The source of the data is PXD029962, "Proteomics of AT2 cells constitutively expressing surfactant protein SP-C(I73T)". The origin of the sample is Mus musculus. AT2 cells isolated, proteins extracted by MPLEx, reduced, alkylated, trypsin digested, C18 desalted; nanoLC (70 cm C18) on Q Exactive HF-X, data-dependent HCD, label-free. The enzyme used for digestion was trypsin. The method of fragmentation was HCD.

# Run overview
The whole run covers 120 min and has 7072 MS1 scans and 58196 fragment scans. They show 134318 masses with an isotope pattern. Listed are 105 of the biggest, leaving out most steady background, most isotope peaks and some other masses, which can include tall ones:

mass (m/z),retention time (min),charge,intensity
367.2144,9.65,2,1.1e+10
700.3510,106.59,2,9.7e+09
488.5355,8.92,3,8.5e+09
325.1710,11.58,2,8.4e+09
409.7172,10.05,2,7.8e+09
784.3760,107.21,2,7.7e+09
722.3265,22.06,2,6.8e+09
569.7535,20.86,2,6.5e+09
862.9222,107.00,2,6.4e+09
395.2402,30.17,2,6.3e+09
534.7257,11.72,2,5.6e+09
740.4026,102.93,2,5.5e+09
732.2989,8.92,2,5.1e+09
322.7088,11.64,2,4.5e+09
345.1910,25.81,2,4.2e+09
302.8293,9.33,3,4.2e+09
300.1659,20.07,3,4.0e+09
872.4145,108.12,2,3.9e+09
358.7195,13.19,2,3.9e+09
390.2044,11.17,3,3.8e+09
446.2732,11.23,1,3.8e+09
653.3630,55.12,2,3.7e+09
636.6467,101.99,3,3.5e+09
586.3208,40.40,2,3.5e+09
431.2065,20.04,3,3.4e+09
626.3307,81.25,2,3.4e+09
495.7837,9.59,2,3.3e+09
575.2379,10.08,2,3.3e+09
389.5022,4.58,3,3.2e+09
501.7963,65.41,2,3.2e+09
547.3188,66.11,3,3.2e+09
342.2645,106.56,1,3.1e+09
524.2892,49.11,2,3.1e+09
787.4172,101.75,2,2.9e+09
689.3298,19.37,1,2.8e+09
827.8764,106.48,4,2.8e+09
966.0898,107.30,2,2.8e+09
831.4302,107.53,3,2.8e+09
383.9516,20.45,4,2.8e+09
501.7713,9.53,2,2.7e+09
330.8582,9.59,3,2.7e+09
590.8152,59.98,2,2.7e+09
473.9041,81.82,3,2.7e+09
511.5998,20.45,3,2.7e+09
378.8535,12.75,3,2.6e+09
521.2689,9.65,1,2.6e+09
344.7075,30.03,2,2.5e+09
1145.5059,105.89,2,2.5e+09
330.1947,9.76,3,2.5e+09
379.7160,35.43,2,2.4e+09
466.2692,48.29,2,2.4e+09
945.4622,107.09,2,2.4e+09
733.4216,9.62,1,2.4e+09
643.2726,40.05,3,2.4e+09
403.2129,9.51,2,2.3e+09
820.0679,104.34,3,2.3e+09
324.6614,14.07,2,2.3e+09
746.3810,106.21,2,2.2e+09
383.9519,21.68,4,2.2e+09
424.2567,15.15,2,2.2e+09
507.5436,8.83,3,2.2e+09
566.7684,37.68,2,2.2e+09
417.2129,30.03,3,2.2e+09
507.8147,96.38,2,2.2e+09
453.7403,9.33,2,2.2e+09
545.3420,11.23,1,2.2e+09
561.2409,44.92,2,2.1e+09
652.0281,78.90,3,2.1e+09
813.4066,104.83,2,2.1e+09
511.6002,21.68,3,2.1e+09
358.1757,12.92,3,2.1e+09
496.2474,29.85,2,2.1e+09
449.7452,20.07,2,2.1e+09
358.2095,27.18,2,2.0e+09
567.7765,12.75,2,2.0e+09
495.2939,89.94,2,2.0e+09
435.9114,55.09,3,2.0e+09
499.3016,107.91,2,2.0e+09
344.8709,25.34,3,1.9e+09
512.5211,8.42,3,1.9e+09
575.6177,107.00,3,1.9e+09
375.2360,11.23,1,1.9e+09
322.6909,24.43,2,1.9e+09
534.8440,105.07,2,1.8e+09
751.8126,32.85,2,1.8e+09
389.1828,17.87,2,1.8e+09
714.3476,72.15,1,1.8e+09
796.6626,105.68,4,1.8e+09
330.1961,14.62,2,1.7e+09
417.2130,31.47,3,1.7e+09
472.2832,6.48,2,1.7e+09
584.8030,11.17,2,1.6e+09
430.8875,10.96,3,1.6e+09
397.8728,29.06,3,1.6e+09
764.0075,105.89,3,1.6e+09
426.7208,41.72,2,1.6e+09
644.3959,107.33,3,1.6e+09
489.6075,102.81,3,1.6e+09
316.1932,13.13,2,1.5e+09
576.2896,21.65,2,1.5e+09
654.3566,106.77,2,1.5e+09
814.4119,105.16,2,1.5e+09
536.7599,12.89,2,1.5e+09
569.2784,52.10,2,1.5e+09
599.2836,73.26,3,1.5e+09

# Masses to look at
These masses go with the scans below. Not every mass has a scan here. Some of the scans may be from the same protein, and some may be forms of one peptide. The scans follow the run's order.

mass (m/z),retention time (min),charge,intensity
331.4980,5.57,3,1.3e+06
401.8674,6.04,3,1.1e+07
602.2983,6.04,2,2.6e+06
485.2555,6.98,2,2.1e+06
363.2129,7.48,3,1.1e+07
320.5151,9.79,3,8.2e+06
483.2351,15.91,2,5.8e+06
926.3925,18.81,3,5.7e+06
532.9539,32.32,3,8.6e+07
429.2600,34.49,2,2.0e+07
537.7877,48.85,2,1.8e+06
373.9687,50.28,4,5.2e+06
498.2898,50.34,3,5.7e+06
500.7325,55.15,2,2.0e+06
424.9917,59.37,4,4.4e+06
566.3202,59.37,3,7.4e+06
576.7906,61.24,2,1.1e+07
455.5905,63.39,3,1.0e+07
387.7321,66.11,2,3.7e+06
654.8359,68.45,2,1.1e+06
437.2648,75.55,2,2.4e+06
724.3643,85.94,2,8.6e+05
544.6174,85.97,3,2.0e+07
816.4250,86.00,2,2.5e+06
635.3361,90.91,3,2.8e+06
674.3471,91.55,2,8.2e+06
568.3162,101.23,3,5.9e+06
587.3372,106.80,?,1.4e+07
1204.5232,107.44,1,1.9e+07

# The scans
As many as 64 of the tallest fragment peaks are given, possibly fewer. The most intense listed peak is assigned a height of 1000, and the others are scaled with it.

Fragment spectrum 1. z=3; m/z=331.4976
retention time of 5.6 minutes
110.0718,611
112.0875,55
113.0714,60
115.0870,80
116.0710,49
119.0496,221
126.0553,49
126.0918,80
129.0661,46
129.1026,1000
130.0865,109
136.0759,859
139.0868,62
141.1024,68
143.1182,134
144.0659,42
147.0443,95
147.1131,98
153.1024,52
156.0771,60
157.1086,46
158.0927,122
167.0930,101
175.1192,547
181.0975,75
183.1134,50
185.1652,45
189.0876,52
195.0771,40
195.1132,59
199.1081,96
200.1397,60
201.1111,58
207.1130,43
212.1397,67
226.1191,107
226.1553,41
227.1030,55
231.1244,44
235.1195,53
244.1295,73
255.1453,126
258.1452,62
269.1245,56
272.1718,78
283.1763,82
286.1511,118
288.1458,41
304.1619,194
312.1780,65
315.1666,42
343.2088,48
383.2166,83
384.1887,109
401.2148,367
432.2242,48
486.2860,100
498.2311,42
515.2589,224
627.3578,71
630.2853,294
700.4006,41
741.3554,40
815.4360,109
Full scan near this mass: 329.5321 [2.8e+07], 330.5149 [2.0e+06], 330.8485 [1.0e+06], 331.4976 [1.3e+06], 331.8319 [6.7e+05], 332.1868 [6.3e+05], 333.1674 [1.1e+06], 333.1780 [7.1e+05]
Annotated peaks: Imm-R-NH3 (112.09); Imm-Y (136.08); y1-H2O (157.11); y1-NH3 (158.09); y1 (175.12); y3 2+ (201.11); a2 (207.11); y2-H2O (286.15); y2 (304.16); int AKD (315.17); y3-NH3 (384.19); y3 (401.21); y4-NH3 (498.23); y4 (515.26); y5 (630.29); y6-NH3 (741.36)
Putative peptide: YAKDNPER, probability 90%
Source protein: Heterogeneous nuclear ribonucleoprotein U-like protein 2 (Hnrnpul2, Q00PI9)

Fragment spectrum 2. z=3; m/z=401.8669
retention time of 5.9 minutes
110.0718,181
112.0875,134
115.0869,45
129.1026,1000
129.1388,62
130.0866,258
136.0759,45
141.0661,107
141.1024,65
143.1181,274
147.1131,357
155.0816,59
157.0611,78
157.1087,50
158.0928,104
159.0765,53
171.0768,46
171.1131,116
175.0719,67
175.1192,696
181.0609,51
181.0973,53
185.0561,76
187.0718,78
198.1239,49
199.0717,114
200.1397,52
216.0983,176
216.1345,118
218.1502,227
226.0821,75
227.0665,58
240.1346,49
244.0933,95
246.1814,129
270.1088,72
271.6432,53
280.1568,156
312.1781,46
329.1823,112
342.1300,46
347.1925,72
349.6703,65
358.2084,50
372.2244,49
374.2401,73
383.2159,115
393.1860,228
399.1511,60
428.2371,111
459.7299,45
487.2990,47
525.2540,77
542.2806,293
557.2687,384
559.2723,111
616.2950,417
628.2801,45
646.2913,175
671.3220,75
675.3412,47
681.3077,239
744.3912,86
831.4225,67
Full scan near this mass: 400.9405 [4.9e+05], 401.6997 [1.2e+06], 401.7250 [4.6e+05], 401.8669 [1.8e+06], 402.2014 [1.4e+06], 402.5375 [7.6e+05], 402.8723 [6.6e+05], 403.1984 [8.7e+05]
Annotated peaks: y1-H2O (129.10); y1-NH3 (130.09); a2 (143.12); y1 (147.11); b2 (171.11); y2-H2O (200.14); y2 (218.15); int GPD (270.11); y3-H2O (329.18); int PDE (342.13); y3 (347.19); int GPDE (399.15); y9 2+ (459.73); y5 (559.27); y6 (616.30); y7 (744.39); y8 (831.42)
Putative peptide: VADSSKGPDEAK, probability 99%
Source protein: Heterogeneous nuclear ribonucleoprotein Q (Syncrip, Q7TMK9)

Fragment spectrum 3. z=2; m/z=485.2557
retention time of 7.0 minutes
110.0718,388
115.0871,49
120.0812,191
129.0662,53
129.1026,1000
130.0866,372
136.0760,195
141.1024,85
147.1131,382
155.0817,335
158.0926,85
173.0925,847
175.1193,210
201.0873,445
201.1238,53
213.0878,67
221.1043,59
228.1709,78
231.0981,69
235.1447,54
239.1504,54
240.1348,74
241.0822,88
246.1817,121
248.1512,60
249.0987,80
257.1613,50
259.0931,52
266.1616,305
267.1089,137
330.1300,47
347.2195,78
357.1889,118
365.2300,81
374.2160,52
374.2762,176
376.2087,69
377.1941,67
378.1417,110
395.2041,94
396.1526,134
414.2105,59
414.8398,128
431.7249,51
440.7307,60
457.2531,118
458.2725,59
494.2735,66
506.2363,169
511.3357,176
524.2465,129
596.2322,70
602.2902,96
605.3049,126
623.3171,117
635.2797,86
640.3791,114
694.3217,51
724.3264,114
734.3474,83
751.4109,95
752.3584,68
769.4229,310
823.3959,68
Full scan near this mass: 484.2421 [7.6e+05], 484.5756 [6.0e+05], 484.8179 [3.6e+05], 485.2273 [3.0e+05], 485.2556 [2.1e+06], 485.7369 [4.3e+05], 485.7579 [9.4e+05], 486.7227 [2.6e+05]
Annotated peaks: Imm-H (110.07); y1-H2O (129.10); y1-NH3 (130.09); y1 (147.11); y2-H2O (228.17); y2 (246.18); b2-H2O (249.10); b2 (267.11); int EEA (330.13); y3 (374.28); b3-H2O (378.14); b3 (396.15); b5 (596.23); b6 (724.33); b7 (823.40)
Putative peptide: HEEEAKVK, probability 98%
Source protein: mRNA export factor GLE1 (Gle1, Q8R322)

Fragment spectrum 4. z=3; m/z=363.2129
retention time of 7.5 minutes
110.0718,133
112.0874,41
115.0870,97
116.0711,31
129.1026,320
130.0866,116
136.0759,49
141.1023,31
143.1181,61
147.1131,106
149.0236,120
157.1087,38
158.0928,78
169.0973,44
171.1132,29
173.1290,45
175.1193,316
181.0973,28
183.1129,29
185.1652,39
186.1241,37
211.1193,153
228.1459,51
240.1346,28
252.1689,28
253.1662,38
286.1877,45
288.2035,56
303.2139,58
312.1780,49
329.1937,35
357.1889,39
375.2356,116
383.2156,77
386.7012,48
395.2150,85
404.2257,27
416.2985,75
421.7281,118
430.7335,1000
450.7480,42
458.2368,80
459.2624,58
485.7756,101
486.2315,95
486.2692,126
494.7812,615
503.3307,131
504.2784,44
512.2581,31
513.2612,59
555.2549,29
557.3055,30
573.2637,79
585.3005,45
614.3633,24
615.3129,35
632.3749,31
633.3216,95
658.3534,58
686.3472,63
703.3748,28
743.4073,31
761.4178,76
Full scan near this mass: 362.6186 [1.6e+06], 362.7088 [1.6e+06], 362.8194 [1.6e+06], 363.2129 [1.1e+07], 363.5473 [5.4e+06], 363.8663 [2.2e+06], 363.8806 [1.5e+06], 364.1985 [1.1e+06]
Annotated peaks: Imm-R-NH3 (112.09); y1-H2O (129.10); y1-NH3 (130.09); a2 (143.12); y1 (147.11); b2 (171.11); y4 2+ (252.17); y2-NH3 (286.19); y2 (303.21); int ARE (357.19); y3 (416.30); y7-NH3 2+ (450.75); y7 2+ (459.26); y8-H2O 2+ (485.78); int AREE (486.23); y8-NH3 2+ (486.27); y8 2+ (494.78); y4 (503.33); a5 (557.31); b5 (585.30); y5-H2O (614.36); y5 (632.37); y6-H2O (743.41); y6 (761.42)
Putative peptide: VAREESLRK, probability 99%
Source protein: Mitochondrial dicarboxylate carrier (Slc25a10, Q9QZD8)

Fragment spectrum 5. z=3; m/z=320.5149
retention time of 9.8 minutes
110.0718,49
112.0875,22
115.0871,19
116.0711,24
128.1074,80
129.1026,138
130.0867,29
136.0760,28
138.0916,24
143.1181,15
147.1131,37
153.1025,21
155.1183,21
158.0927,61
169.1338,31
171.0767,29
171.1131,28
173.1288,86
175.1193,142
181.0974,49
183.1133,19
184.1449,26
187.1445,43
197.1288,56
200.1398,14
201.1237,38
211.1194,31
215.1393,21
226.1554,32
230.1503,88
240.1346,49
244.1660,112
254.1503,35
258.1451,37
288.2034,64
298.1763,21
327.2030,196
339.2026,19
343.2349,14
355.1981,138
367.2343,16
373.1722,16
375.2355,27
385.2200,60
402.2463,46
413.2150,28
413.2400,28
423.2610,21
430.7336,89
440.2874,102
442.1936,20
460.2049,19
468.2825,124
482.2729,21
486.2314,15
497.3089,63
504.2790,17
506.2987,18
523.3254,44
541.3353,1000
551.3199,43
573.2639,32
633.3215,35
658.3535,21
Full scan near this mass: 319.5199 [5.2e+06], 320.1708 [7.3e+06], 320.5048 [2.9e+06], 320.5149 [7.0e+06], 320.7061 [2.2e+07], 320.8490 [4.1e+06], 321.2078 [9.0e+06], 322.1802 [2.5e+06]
Against scan 4, the neutral mass is about 128.09 Da lighter. The peaks in common include that scan's b2. Moved by the same mass: scan 4's y2 to 175.12 (y1 here), y3 to 288.20 (y2 here), y4 to 375.24 (y3 here), y5 to 504.28 (y4 here), y6 to 633.32 (y5 here).
Annotated peaks: Imm-R-NH3 (112.09); a2 (143.12); b2-H2O (153.10); y1-NH3 (158.09); b2 (171.11); y1 (175.12); y2 (288.20); y3 (375.24); y7 2+ (430.73); y4 (504.28); y5 (633.32)
Putative peptide: VAREESLR, probability 90%
Source protein: Mitochondrial dicarboxylate carrier (Slc25a10, Q9QZD8)

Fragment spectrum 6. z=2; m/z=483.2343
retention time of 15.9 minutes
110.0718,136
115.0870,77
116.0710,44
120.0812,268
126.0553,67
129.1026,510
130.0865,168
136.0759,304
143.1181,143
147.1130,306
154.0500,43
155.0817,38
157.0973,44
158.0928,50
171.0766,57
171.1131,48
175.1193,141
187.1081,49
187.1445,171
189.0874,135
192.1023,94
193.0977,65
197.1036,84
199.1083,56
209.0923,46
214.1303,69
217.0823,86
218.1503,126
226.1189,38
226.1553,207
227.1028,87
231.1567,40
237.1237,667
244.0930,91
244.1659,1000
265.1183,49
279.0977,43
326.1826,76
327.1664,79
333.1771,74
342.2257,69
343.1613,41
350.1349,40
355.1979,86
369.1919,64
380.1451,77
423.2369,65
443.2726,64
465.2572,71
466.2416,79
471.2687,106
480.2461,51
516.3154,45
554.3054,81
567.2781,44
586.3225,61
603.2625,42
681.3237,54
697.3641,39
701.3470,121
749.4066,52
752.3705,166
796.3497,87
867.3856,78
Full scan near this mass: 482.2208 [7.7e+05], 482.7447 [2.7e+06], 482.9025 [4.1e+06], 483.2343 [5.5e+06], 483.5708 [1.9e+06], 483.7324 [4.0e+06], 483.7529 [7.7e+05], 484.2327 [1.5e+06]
Annotated peaks: y1-H2O (129.10); y1-NH3 (130.09); Imm-Y (136.08); y1 (147.11); y2-H2O (226.16); a2 (237.12); y2 (244.17); b2 (265.12); int DVQ (343.16); b3 (380.15); y5 (586.32); y6 (701.35)
Putative peptide: TYDVQDPK, probability 95%
Source protein: Protein odr-4 homolog (Odr4, Q4PJX1)
Likely interfering peptide: GRKEPEFDDEPK (3+), giving b2 (214.13); b3 (342.23); b4 (471.27); y5 (603.26); b6 (697.36)

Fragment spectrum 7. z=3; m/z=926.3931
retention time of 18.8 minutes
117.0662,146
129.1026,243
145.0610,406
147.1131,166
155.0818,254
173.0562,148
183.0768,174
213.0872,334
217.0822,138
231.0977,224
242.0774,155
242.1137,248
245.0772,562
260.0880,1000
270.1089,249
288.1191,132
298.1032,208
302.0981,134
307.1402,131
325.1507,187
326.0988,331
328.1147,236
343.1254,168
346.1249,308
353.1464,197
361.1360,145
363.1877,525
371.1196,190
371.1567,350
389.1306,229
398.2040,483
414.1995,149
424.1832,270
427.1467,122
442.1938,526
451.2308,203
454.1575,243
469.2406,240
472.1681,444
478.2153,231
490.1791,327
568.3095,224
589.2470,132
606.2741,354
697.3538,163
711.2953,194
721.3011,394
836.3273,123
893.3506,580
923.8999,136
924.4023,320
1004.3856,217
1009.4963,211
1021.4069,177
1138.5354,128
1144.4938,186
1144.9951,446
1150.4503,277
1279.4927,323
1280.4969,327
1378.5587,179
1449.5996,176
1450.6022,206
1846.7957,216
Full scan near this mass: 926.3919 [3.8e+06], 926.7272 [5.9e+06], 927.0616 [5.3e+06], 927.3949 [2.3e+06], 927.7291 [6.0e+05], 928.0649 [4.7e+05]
Annotated peaks: a2 (117.07); y1-H2O (129.10); b2 (145.06); y1 (147.11); int PG (155.08); int GD (173.06); int SE (217.08); y4-NH3 2+ (231.10); b3-H2O (242.08); int PGS (242.11); int DE (245.08); b3 (260.09); int PGD (270.11); int SEA (288.12); int GDE (302.10); int DET-H2O (328.11); int DET (346.12); a4 (361.14); y3 (363.19); b4-H2O (371.12); int PGSE (371.16); b4 (389.13); int PGDK (398.20); int PGSEA (442.19); int PGDKA (469.24); b5-H2O (472.17); y4 (478.22); b5 (490.18); int PGDKAV (568.31); y5-NH3 (589.25); y5 (606.27); y6 (721.30); y7 (836.33); y8 (893.35); y17 2+ (923.90); y9-NH3 (1004.39); y9 (1021.41); y22 2+ (1144.49); y22 2+ 13C (1145.00); y10 (1150.45); y11 (1279.49); y11 13C (1280.50); y12 (1378.56); y13 (1449.60); y13 13C (1450.60); y17 (1846.80)
Putative peptide: SGDETPGSEAPGDKAVEEQGDDQDSEK, probability 99%
Source protein: Heterogeneous nuclear ribonucleoprotein U-like protein 2 (Hnrnpul2, Q00PI9)

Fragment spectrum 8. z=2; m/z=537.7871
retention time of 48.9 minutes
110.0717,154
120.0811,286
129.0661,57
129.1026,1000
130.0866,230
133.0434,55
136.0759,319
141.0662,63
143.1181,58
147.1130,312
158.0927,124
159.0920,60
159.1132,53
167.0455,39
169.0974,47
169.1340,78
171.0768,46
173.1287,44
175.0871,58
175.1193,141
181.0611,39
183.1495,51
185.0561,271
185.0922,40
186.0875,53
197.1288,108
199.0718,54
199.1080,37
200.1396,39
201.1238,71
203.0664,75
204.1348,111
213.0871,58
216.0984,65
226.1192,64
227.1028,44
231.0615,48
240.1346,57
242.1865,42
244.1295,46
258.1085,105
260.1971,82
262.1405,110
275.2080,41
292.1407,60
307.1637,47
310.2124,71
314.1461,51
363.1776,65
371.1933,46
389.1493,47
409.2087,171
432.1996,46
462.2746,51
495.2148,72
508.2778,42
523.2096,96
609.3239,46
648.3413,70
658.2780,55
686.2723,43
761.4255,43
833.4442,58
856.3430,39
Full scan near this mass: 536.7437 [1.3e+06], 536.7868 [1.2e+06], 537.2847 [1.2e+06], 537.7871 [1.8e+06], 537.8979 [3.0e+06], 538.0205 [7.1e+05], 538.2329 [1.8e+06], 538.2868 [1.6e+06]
Annotated peaks: y1-H2O (129.10); y1-NH3 (130.09); y1 (147.11); a2 (158.09); b2 (186.09); y2-H2O (242.19); y2 (260.20); b3 (314.15); y4 (462.27); y6 (648.34); y7 (761.43)
Putative peptide: NAQLGEAMIK, probability 99%
Source protein: Pleckstrin homology domain-containing family D member 1 (Plekhd1, B2RPU2)

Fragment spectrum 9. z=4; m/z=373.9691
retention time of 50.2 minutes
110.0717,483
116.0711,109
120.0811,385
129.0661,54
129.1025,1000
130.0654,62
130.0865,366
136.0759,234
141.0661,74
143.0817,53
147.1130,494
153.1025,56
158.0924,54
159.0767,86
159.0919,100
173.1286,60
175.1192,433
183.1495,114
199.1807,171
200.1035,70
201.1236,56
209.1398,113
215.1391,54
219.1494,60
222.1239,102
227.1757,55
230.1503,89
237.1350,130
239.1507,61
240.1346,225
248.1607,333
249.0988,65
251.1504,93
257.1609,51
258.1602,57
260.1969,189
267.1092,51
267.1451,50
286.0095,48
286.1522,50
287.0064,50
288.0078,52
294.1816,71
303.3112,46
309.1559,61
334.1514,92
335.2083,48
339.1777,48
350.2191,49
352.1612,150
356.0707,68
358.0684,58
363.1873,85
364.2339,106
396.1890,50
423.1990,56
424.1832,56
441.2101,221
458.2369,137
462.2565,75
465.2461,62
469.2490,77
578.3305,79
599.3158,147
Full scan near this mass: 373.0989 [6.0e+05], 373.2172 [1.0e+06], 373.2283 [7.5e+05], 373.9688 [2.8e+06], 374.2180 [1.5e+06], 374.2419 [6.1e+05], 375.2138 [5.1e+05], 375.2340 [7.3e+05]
Annotated peaks: Imm-H (110.07); y2-NH3 2+ (116.07); b2-H2O 2+ (120.08); y1-H2O (129.10); y1-NH3 (130.09); y1 (147.11); y2-H2O (230.15); b2-H2O (239.15); b2-NH3 (240.13); y2 (248.16); b2 (257.16); int IHV (350.22); int HVD (352.16); y3 (363.19); int LIH (364.23); b4-NH3 (441.21); b4 (458.24); y4 (462.26); int IHVD (465.25); y5 (599.32)
Putative peptide: KQSNPLLIHVDTK, probability 99%
Source protein: Prolyl endopeptidase (Prep, Q9QUR6)

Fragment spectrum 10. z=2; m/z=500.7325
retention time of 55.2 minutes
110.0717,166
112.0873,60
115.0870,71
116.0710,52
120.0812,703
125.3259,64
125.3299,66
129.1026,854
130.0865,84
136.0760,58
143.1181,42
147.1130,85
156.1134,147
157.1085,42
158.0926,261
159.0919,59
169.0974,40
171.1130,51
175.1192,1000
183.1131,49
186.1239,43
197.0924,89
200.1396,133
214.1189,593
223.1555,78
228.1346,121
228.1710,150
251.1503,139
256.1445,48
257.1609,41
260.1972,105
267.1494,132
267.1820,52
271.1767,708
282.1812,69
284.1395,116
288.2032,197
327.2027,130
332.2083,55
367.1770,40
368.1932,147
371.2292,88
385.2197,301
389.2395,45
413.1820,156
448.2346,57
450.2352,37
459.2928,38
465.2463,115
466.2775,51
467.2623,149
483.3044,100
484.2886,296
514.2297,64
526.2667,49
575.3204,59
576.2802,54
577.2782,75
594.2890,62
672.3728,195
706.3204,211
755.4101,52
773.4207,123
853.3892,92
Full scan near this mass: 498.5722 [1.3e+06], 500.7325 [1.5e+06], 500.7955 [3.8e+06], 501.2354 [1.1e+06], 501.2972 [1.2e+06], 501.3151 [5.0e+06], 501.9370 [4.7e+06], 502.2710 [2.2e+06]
Annotated peaks: Imm-R-NH3 (112.09); Imm-F (120.08); y1-H2O (157.11); y1-NH3 (158.09); y1 (175.12); a2 (267.15); y2-NH3 (271.18); y2 (288.20); y3 (448.23); y4 (577.28); y5 (706.32); y6 (853.39)
Putative peptide: FFEEC[Carbamidomethyl]IR, probability 99%
Source protein: Pleckstrin homology domain-containing family D member 1 (Plekhd1, B2RPU2)

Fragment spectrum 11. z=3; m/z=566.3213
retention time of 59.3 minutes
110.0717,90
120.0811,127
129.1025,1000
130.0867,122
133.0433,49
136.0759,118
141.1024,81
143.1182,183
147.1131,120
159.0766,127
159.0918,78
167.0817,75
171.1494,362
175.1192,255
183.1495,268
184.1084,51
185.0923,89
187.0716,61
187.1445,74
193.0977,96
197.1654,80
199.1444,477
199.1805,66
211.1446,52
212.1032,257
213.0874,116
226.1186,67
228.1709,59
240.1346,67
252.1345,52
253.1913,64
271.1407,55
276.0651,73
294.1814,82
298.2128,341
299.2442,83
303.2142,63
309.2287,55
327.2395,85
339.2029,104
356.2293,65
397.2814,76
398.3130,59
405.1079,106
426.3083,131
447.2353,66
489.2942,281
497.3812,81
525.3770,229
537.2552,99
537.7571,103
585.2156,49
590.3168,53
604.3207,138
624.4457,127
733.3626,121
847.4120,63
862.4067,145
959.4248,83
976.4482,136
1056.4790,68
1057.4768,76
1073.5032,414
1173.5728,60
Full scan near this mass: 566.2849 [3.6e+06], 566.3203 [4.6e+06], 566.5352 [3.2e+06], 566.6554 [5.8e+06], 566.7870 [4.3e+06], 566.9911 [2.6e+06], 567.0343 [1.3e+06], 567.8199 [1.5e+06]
Annotated peaks: Imm-W (159.09); y1 (175.12); b2-NH3 (211.14); b2 (228.17); int VVV (298.21); a3 (299.24); y2 (303.21); b3-H2O (309.23); b3 (327.24); int VVVV (397.28); a4 (398.31); b4 (426.31); y3 (489.29); a5 (497.38); b5 (525.38); y8 2+ (537.26); y8 2+ 13C (537.76); int PNEED (585.22); y4 (604.32); b6 (624.45); y5 (733.36); y6 (862.41); y7-NH3 (959.42); y7 (976.45); y8-NH3 (1056.48); y8-NH3 13C (1057.48); y8 (1073.50)
Putative peptide: KVVVVVPNEEDWKR, probability 99%
Source protein: Heterogeneous nuclear ribonucleoprotein U-like protein 2 (Hnrnpul2, Q00PI9)

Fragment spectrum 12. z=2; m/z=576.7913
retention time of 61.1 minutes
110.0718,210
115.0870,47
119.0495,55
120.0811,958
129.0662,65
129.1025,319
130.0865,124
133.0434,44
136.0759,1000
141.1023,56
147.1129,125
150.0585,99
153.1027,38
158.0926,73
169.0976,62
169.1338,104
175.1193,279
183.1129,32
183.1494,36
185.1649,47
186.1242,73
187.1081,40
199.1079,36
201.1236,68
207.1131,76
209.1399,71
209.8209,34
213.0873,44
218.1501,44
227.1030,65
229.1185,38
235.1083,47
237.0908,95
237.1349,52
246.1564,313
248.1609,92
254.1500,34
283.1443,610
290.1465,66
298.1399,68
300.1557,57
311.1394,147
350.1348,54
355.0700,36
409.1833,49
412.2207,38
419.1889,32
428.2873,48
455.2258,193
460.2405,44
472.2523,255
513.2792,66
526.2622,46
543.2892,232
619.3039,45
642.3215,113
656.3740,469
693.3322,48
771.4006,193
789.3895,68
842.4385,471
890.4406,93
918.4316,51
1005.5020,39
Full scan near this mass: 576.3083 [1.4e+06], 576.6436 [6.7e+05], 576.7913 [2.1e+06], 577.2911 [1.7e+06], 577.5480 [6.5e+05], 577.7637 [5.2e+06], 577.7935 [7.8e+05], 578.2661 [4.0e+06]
Annotated peaks: Imm-F (120.08); Imm-Y (136.08); int AP-CO (141.10); y1-NH3 (158.09); int AP (169.10); y1 (175.12); int PE-CO (199.11); int DL-CO (201.12); int YA-CO (207.11); int PE (227.10); int DL (229.12); int YA (235.11); y2 (246.16); a2 (283.14); int APE (298.14); int ADL (300.16); b2 (311.14); int YAD (350.13); y4-NH3 (455.23); y4 (472.25); y5-NH3 (526.26); y5 (543.29); y6 (656.37); y7 (771.40); y8 (842.44); y9 (1005.50)
Putative peptide: FYADLAPEAR, probability 99%
Source protein: UDP-N-acetylhexosamine pyrophosphorylase-like protein 1 (Uap1l1, Q3TW96)

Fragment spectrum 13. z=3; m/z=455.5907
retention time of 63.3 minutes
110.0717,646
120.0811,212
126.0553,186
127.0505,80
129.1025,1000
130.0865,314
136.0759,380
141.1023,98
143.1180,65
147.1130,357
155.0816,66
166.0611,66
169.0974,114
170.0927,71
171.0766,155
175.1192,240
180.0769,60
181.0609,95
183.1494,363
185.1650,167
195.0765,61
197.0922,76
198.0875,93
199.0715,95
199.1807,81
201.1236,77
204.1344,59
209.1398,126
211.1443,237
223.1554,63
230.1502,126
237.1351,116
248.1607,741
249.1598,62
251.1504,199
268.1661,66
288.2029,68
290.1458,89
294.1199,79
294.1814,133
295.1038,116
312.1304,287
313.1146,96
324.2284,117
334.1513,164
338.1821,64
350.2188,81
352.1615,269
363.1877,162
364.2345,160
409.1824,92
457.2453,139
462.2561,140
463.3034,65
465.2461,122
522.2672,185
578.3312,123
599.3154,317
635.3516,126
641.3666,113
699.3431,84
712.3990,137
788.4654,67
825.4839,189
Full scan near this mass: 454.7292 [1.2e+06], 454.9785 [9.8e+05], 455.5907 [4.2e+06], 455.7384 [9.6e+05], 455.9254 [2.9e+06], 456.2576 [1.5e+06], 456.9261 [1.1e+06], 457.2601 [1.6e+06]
Relative to scan 9, this peptide measures about 128.10 Da lighter. The peaks in common include scan 9's y1, y2, y3, y4 and y5.
Annotated peaks: Imm-H (110.07); y1-H2O (129.10); y1-NH3 (130.09); y1 (147.11); b2-H2O (198.09); b2-NH3 (199.07); y2-H2O (230.15); y2 (248.16); b3-H2O (312.13); b3-NH3 (313.11); int PLL (324.23); int IHV (350.22); int HVD (352.16); y3 (363.19); int LIH (364.23); b4-H2O (409.18); y4 (462.26); int LIHV (463.30); int IHVD (465.25); b5-H2O (522.27); y5 (599.32); b6-H2O (635.35); y6 (712.40); y7 (825.48)
Putative peptide: QSNPLLIHVDTK, probability 99%
Source protein: Prolyl endopeptidase (Prep, Q9QUR6)

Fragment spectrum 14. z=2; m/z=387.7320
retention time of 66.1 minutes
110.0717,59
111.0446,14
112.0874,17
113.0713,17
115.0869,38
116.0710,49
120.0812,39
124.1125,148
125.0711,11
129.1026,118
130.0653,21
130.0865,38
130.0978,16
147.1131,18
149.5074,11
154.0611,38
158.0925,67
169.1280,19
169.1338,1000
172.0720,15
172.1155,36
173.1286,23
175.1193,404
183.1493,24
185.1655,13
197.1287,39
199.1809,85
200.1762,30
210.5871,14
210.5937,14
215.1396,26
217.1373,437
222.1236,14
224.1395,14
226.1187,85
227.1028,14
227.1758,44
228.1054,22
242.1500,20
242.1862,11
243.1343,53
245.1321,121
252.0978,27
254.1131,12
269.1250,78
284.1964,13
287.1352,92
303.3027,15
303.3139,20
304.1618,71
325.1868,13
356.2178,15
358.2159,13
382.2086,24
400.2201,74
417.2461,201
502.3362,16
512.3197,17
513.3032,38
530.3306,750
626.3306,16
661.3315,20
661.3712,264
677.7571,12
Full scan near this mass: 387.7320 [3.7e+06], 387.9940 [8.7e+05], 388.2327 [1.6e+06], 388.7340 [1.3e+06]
Annotated peaks: nothing assigned
Putative peptide: no reliable match

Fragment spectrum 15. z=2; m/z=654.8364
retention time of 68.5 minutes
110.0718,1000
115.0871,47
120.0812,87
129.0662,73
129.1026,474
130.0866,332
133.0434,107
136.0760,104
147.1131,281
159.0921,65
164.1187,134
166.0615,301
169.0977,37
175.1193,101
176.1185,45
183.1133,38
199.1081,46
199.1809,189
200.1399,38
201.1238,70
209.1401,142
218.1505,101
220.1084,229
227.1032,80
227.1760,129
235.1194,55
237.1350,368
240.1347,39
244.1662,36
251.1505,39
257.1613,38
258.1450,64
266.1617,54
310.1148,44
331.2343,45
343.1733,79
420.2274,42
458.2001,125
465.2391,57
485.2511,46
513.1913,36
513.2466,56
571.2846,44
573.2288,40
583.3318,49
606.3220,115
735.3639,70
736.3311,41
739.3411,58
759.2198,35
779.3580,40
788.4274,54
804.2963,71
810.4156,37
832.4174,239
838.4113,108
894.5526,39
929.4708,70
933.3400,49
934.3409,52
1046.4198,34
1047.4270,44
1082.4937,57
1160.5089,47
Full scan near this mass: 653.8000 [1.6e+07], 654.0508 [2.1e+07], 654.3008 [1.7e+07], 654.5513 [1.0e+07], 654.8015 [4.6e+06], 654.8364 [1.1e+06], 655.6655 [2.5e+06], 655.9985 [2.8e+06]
Annotated peaks: Imm-F (120.08); y1-H2O (129.10); y1-NH3 (130.09); Imm-C(cam) (133.04); y1 (147.11); a2 (199.18); b2 (227.18); y3 (420.23); y6 (736.33); y10 (1082.49)
Putative peptide: LLAAGFDNSC[Carbamidomethyl]IK, probability 90%
Source protein: TAF5-like RNA polymerase II p300/CBP-associated factor-associated factor 65 kDa subunit 5L (Taf5l, Q91WQ5)

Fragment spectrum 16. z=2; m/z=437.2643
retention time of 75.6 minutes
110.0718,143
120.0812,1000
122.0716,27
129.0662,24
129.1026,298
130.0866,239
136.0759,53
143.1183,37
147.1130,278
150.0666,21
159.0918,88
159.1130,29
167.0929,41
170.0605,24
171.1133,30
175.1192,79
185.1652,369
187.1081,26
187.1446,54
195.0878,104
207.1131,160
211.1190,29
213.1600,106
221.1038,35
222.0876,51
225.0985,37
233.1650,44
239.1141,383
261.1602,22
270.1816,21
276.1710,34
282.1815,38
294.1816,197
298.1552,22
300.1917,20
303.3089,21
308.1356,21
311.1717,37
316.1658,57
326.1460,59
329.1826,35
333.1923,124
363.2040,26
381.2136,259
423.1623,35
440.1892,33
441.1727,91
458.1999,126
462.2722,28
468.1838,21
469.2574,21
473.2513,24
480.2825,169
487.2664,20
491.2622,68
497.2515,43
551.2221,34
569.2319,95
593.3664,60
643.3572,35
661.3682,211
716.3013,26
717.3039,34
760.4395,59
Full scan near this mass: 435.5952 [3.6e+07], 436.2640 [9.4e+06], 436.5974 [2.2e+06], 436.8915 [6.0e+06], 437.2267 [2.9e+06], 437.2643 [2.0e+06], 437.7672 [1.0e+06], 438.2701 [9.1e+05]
Annotated peaks: y1-H2O (129.10); y1-NH3 (130.09); y1 (147.11); Imm-W (159.09); a2 (185.17); b2 (213.16); b3 (270.18); y2-NH3 (316.17); int GLGT (329.18); y2 (333.19); y4-H2O (473.25); y4 (491.26); y6-H2O (643.36); y6 (661.37); y7 (760.44)
Putative peptide: IVGLGTWK, probability 90% / LVGLGTWK, probability 5%
I/L variants: identical fragment masses.
Source protein: Aldose reductase-related protein 2 (Akr1b8, P45377) (or a close relative)

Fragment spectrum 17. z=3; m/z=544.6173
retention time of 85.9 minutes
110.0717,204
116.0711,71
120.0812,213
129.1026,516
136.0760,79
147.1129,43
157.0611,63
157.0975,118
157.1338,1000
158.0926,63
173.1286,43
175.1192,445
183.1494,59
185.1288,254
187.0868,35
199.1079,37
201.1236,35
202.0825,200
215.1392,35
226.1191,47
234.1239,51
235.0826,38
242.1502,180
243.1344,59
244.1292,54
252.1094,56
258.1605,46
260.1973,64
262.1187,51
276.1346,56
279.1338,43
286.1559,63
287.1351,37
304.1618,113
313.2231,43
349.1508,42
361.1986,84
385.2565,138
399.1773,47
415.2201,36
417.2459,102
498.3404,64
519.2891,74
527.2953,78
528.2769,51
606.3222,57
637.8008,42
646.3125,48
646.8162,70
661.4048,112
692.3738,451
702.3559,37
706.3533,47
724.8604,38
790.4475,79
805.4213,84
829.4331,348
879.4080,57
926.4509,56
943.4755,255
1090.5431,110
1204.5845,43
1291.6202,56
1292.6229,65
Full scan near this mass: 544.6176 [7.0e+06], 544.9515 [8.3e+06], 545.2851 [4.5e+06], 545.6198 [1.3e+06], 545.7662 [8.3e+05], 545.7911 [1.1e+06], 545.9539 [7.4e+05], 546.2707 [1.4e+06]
Annotated peaks: Imm-H (110.07); Imm-F (120.08); int GV-CO (129.10); int GV (157.10); a2 (157.13); y1-NH3 (158.09); y1 (175.12); b2 (185.13); int SN (202.08); int IE-CO (215.14); int GVS-H2O (226.12); int NF-CO (234.12); b3 (242.15); int IE (243.13); int GVS (244.13); int NH (252.11); int NF (262.12); int FQ (276.13); y2-NH3 (287.14); y2 (304.16); int SNF (349.15); int FNH (399.18); y6 2+ (415.22); y3 (417.25); y4-H2O (527.30); y4-NH3 (528.28); y10-NH3 2+ (637.80); y10 2+ (646.31); y10 2+ 13C (646.82); y5 (692.37); y6 (829.43); y7-NH3 (926.45); y7 (943.48); y8 (1090.54); y9 (1204.58); y10 (1291.62); y10 13C (1292.62)
Putative peptide: ALGVSNFNHFQIER, probability 99%
Source protein: Aldose reductase-related protein 2 (Akr1b8, P45377)

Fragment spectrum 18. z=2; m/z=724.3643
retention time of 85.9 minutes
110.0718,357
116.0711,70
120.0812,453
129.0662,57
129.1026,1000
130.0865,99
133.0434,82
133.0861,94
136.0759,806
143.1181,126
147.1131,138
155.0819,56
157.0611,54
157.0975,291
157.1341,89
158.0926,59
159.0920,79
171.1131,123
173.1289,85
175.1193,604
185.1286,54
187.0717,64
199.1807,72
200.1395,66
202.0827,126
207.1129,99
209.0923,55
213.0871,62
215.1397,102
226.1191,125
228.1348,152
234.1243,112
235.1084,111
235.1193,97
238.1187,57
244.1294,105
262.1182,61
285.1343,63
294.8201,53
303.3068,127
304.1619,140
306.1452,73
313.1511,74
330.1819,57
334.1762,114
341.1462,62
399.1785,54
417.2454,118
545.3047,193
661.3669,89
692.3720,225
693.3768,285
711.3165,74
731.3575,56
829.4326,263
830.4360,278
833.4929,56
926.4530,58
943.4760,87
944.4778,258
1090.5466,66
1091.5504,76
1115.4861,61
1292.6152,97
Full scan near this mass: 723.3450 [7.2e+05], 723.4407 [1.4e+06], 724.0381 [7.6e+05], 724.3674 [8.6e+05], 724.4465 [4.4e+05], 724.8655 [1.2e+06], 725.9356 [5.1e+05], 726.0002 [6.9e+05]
Relative to scan 17, this peptide measures about 184.12 Da lighter. Shared peaks include scan 17's y1, y2, y3, y5, y6, y7 and y8.
Annotated peaks: Imm-H (110.07); Imm-F (120.08); a2 (129.10); b2 (157.10); y1-NH3 (158.09); y1 (175.12); int SN (202.08); b3-H2O (226.12); int NF-CO (234.12); b3 (244.13); int NF (262.12); int HF (285.13); y2 (304.16); b4-NH3 (341.15); int FNH (399.18); y3 (417.25); y4 (545.30); y5 (692.37); y6 (829.43); y6 13C (830.44); y7-NH3 (926.45); y7 (943.48); y8 (1090.55); y8 13C (1091.55)
Putative peptide: GVSNFNHFQIER, probability 90%
Source protein: Aldose reductase-related protein 2 (Akr1b8, P45377)

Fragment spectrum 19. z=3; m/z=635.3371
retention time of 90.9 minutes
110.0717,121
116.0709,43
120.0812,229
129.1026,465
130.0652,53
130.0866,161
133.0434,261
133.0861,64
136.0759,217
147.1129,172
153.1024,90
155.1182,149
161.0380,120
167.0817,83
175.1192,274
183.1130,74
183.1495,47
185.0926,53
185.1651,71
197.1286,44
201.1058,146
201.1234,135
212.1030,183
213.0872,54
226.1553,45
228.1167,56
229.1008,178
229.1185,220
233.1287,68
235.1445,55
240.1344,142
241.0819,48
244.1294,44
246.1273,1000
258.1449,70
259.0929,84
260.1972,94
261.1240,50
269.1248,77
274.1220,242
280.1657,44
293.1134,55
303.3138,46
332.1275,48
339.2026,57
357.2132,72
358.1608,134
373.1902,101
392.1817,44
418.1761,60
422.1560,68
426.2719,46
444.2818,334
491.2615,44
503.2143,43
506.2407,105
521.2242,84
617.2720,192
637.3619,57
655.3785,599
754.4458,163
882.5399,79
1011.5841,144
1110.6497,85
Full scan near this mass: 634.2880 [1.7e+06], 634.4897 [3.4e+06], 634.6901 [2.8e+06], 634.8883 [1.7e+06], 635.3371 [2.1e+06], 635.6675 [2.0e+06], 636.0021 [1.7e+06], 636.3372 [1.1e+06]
Annotated peaks: y1-H2O (129.10); y1-NH3 (130.09); a1 (133.04); Imm-Y (136.08); y1 (147.11); int PS-H2O (167.08); int SL-H2O (183.11); int PS (185.09); int VP (197.13); int SL (201.12); int PN (212.10); int VE (229.12); int EK-H2O (240.13); int EE-H2O (241.08); a2 (246.13); int EK (258.14); int EE (259.09); y2 (260.20); b2 (274.12); int EY (293.11); int VEK-H2O (339.20); int VEK (357.21); int VEE (358.16); b3 (373.19); int EYV (392.18); int EEY (422.16); y4-H2O (426.27); y4 (444.28); int VEEY (521.22); y11 2+ (637.36); y6 (655.38); y7 (754.45); y8 (882.54); y9 (1011.58); y10 (1110.65)
Putative peptide: C[Carbamidomethyl]LVEEYVEKVPNPSLK, probability 99%
Source protein: Mapk-regulated corepressor-interacting protein 1 (Mcrip1, Q3UGS4)

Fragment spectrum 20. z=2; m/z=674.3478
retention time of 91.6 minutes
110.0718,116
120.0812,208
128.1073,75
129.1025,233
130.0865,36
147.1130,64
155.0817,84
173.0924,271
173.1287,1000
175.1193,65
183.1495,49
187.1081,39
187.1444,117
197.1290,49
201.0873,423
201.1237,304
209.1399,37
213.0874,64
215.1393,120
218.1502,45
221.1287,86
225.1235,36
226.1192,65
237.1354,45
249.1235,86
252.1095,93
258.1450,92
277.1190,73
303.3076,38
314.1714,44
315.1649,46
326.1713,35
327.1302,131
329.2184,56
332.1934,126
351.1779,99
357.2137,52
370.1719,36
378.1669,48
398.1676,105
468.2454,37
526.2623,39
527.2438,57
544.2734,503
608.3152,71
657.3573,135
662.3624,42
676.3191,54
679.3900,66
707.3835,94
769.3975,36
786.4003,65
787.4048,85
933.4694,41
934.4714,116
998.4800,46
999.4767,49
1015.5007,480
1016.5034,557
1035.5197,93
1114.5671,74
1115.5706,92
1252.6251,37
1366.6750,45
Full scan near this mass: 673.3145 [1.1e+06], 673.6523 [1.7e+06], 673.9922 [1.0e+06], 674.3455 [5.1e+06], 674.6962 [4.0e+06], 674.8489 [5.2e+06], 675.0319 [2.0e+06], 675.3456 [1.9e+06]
Annotated peaks: Imm-F (120.08); y1-H2O (129.10); y1-NH3 (130.09); y1 (147.11); a2 (173.09); b2 (201.09); y2-NH3 (201.12); y2 (218.15); b3 (314.17); y3-NH3 (315.16); int LPD (326.17); int PDN (327.13); y3 (332.19); int TFE (378.17); int PDNA (398.17); y5-H2O (526.26); y5-NH3 (527.24); y5 (544.27); y6 (657.36); y7 (786.40); y8 (933.47); b9-H2O (998.48); b9-H2O 13C (999.48); b9 (1016.50)
Putative peptide: AELTFELPDNAK, probability 99%
Source protein: Transmembrane emp24 domain-containing protein 3 (Tmed3, Q78IS1)

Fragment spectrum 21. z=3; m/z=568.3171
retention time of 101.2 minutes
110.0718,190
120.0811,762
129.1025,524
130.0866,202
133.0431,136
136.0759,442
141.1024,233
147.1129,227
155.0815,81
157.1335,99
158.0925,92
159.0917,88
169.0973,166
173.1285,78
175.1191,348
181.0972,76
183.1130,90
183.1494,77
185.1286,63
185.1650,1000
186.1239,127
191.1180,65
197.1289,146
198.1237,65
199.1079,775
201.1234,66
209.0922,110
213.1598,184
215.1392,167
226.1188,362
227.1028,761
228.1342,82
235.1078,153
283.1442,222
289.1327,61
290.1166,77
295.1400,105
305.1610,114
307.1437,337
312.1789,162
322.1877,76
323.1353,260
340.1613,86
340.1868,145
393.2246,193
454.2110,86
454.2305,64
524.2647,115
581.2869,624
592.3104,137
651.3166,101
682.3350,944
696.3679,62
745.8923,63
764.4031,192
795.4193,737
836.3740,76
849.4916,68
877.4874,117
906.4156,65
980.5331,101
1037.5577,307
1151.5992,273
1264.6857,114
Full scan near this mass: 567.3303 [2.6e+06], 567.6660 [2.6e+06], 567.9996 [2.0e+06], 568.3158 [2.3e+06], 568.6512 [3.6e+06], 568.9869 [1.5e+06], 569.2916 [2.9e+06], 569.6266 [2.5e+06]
Annotated peaks: Imm-F (120.08); y1-NH3 (158.09); y1 (175.12); a2 (185.17); int LT-H2O (197.13); int PE-CO (199.11); int PE-H2O (209.09); b2 (213.16); int LT (215.14); int PE (227.10); int LN (228.13); int TGM (290.12); y2-NH3 (305.16); y2 (322.19); int IPE (340.19); y3 (393.22); int PELN (454.23); y4 (524.26); y5 (581.29); y6 (682.34); int PELNGK[Carbamidomethyl] (696.37); y13 2+ (745.89); y7 (795.42); y8 (980.53); y9 (1037.56); y10 (1151.60); y11 (1264.69)
Putative peptide: VIPELNGK[Carbamidomethyl]LTGMAFR, probability 90%
Source protein: Glyceraldehyde-3-phosphate dehydrogenase (Gapdh, P16858)

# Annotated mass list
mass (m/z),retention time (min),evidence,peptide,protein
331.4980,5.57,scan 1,YAKDNPER,Hnrnpul2
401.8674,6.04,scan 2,VADSSKGPDEAK,Syncrip
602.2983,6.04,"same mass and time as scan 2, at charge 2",VADSSKGPDEAK,Syncrip
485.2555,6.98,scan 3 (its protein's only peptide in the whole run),HEEEAKVK,Gle1 (rests on one peptide)
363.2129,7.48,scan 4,VAREESLRK,Slc25a10
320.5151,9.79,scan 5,VAREESLR,Slc25a10
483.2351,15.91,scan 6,TYDVQDPK,Odr4
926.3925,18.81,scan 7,SGDETPGSEAPGDKAVEEQGDDQDSEK,Hnrnpul2
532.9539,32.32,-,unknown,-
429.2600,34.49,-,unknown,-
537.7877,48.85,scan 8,NAQLGEAMIK,Plekhd1
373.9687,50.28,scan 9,KQSNPLLIHVDTK,Prep
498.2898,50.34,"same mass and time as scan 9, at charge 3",KQSNPLLIHVDTK,Prep
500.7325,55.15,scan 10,FFEEC[Carbamidomethyl]IR,Plekhd1
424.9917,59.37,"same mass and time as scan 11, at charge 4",KVVVVVPNEEDWKR,Hnrnpul2
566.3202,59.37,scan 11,KVVVVVPNEEDWKR,Hnrnpul2
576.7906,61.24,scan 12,FYADLAPEAR,Uap1l1
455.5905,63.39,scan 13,QSNPLLIHVDTK,Prep
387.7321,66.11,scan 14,unknown,-
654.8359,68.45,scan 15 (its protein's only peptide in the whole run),LLAAGFDNSC[Carbamidomethyl]IK,Taf5l (rests on one peptide)
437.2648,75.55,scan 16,IVGLGTWK,Akr1b8 (or a close relative)
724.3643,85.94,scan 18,GVSNFNHFQIER,Akr1b8
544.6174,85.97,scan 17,ALGVSNFNHFQIER,Akr1b8
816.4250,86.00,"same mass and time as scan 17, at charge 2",ALGVSNFNHFQIER,Akr1b8
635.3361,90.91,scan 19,C[Carbamidomethyl]LVEEYVEKVPNPSLK,Mcrip1
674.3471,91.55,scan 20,AELTFELPDNAK,Tmed3
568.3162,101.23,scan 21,VIPELNGK[Carbamidomethyl]LTGMAFR,Gapdh
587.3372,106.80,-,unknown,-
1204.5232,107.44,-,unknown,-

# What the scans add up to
- Scans 1, 7 and 11: 3 peptides of Heterogeneous nuclear ribonucleoprotein U-like protein 2 (Hnrnpul2, Q00PI9). These scans cover residues 159-185, 470-477 and 556-569 of its 745 residues.
- Scans 4 and 5: 2 peptides of Mitochondrial dicarboxylate carrier (Slc25a10, Q9QZD8). These scans cover residues 150-158 of its 287 residues.
- Scans 8 and 10: 2 peptides of Pleckstrin homology domain-containing family D member 1 (Plekhd1, B2RPU2). These scans cover residues 141-150 and 402-408 of its 505 residues.
- Scans 9 and 13: 2 peptides of Prolyl endopeptidase (Prep, Q9QUR6). These scans cover residues 665-677 of its 710 residues.
- Scans 16, 17 and 18: 3 peptides of Aldose reductase-related protein 2 (Akr1b8, P45377). These scans cover residues 15-22 and 156-169 of its 316 residues. 1 of the peptides could also come from a close relative.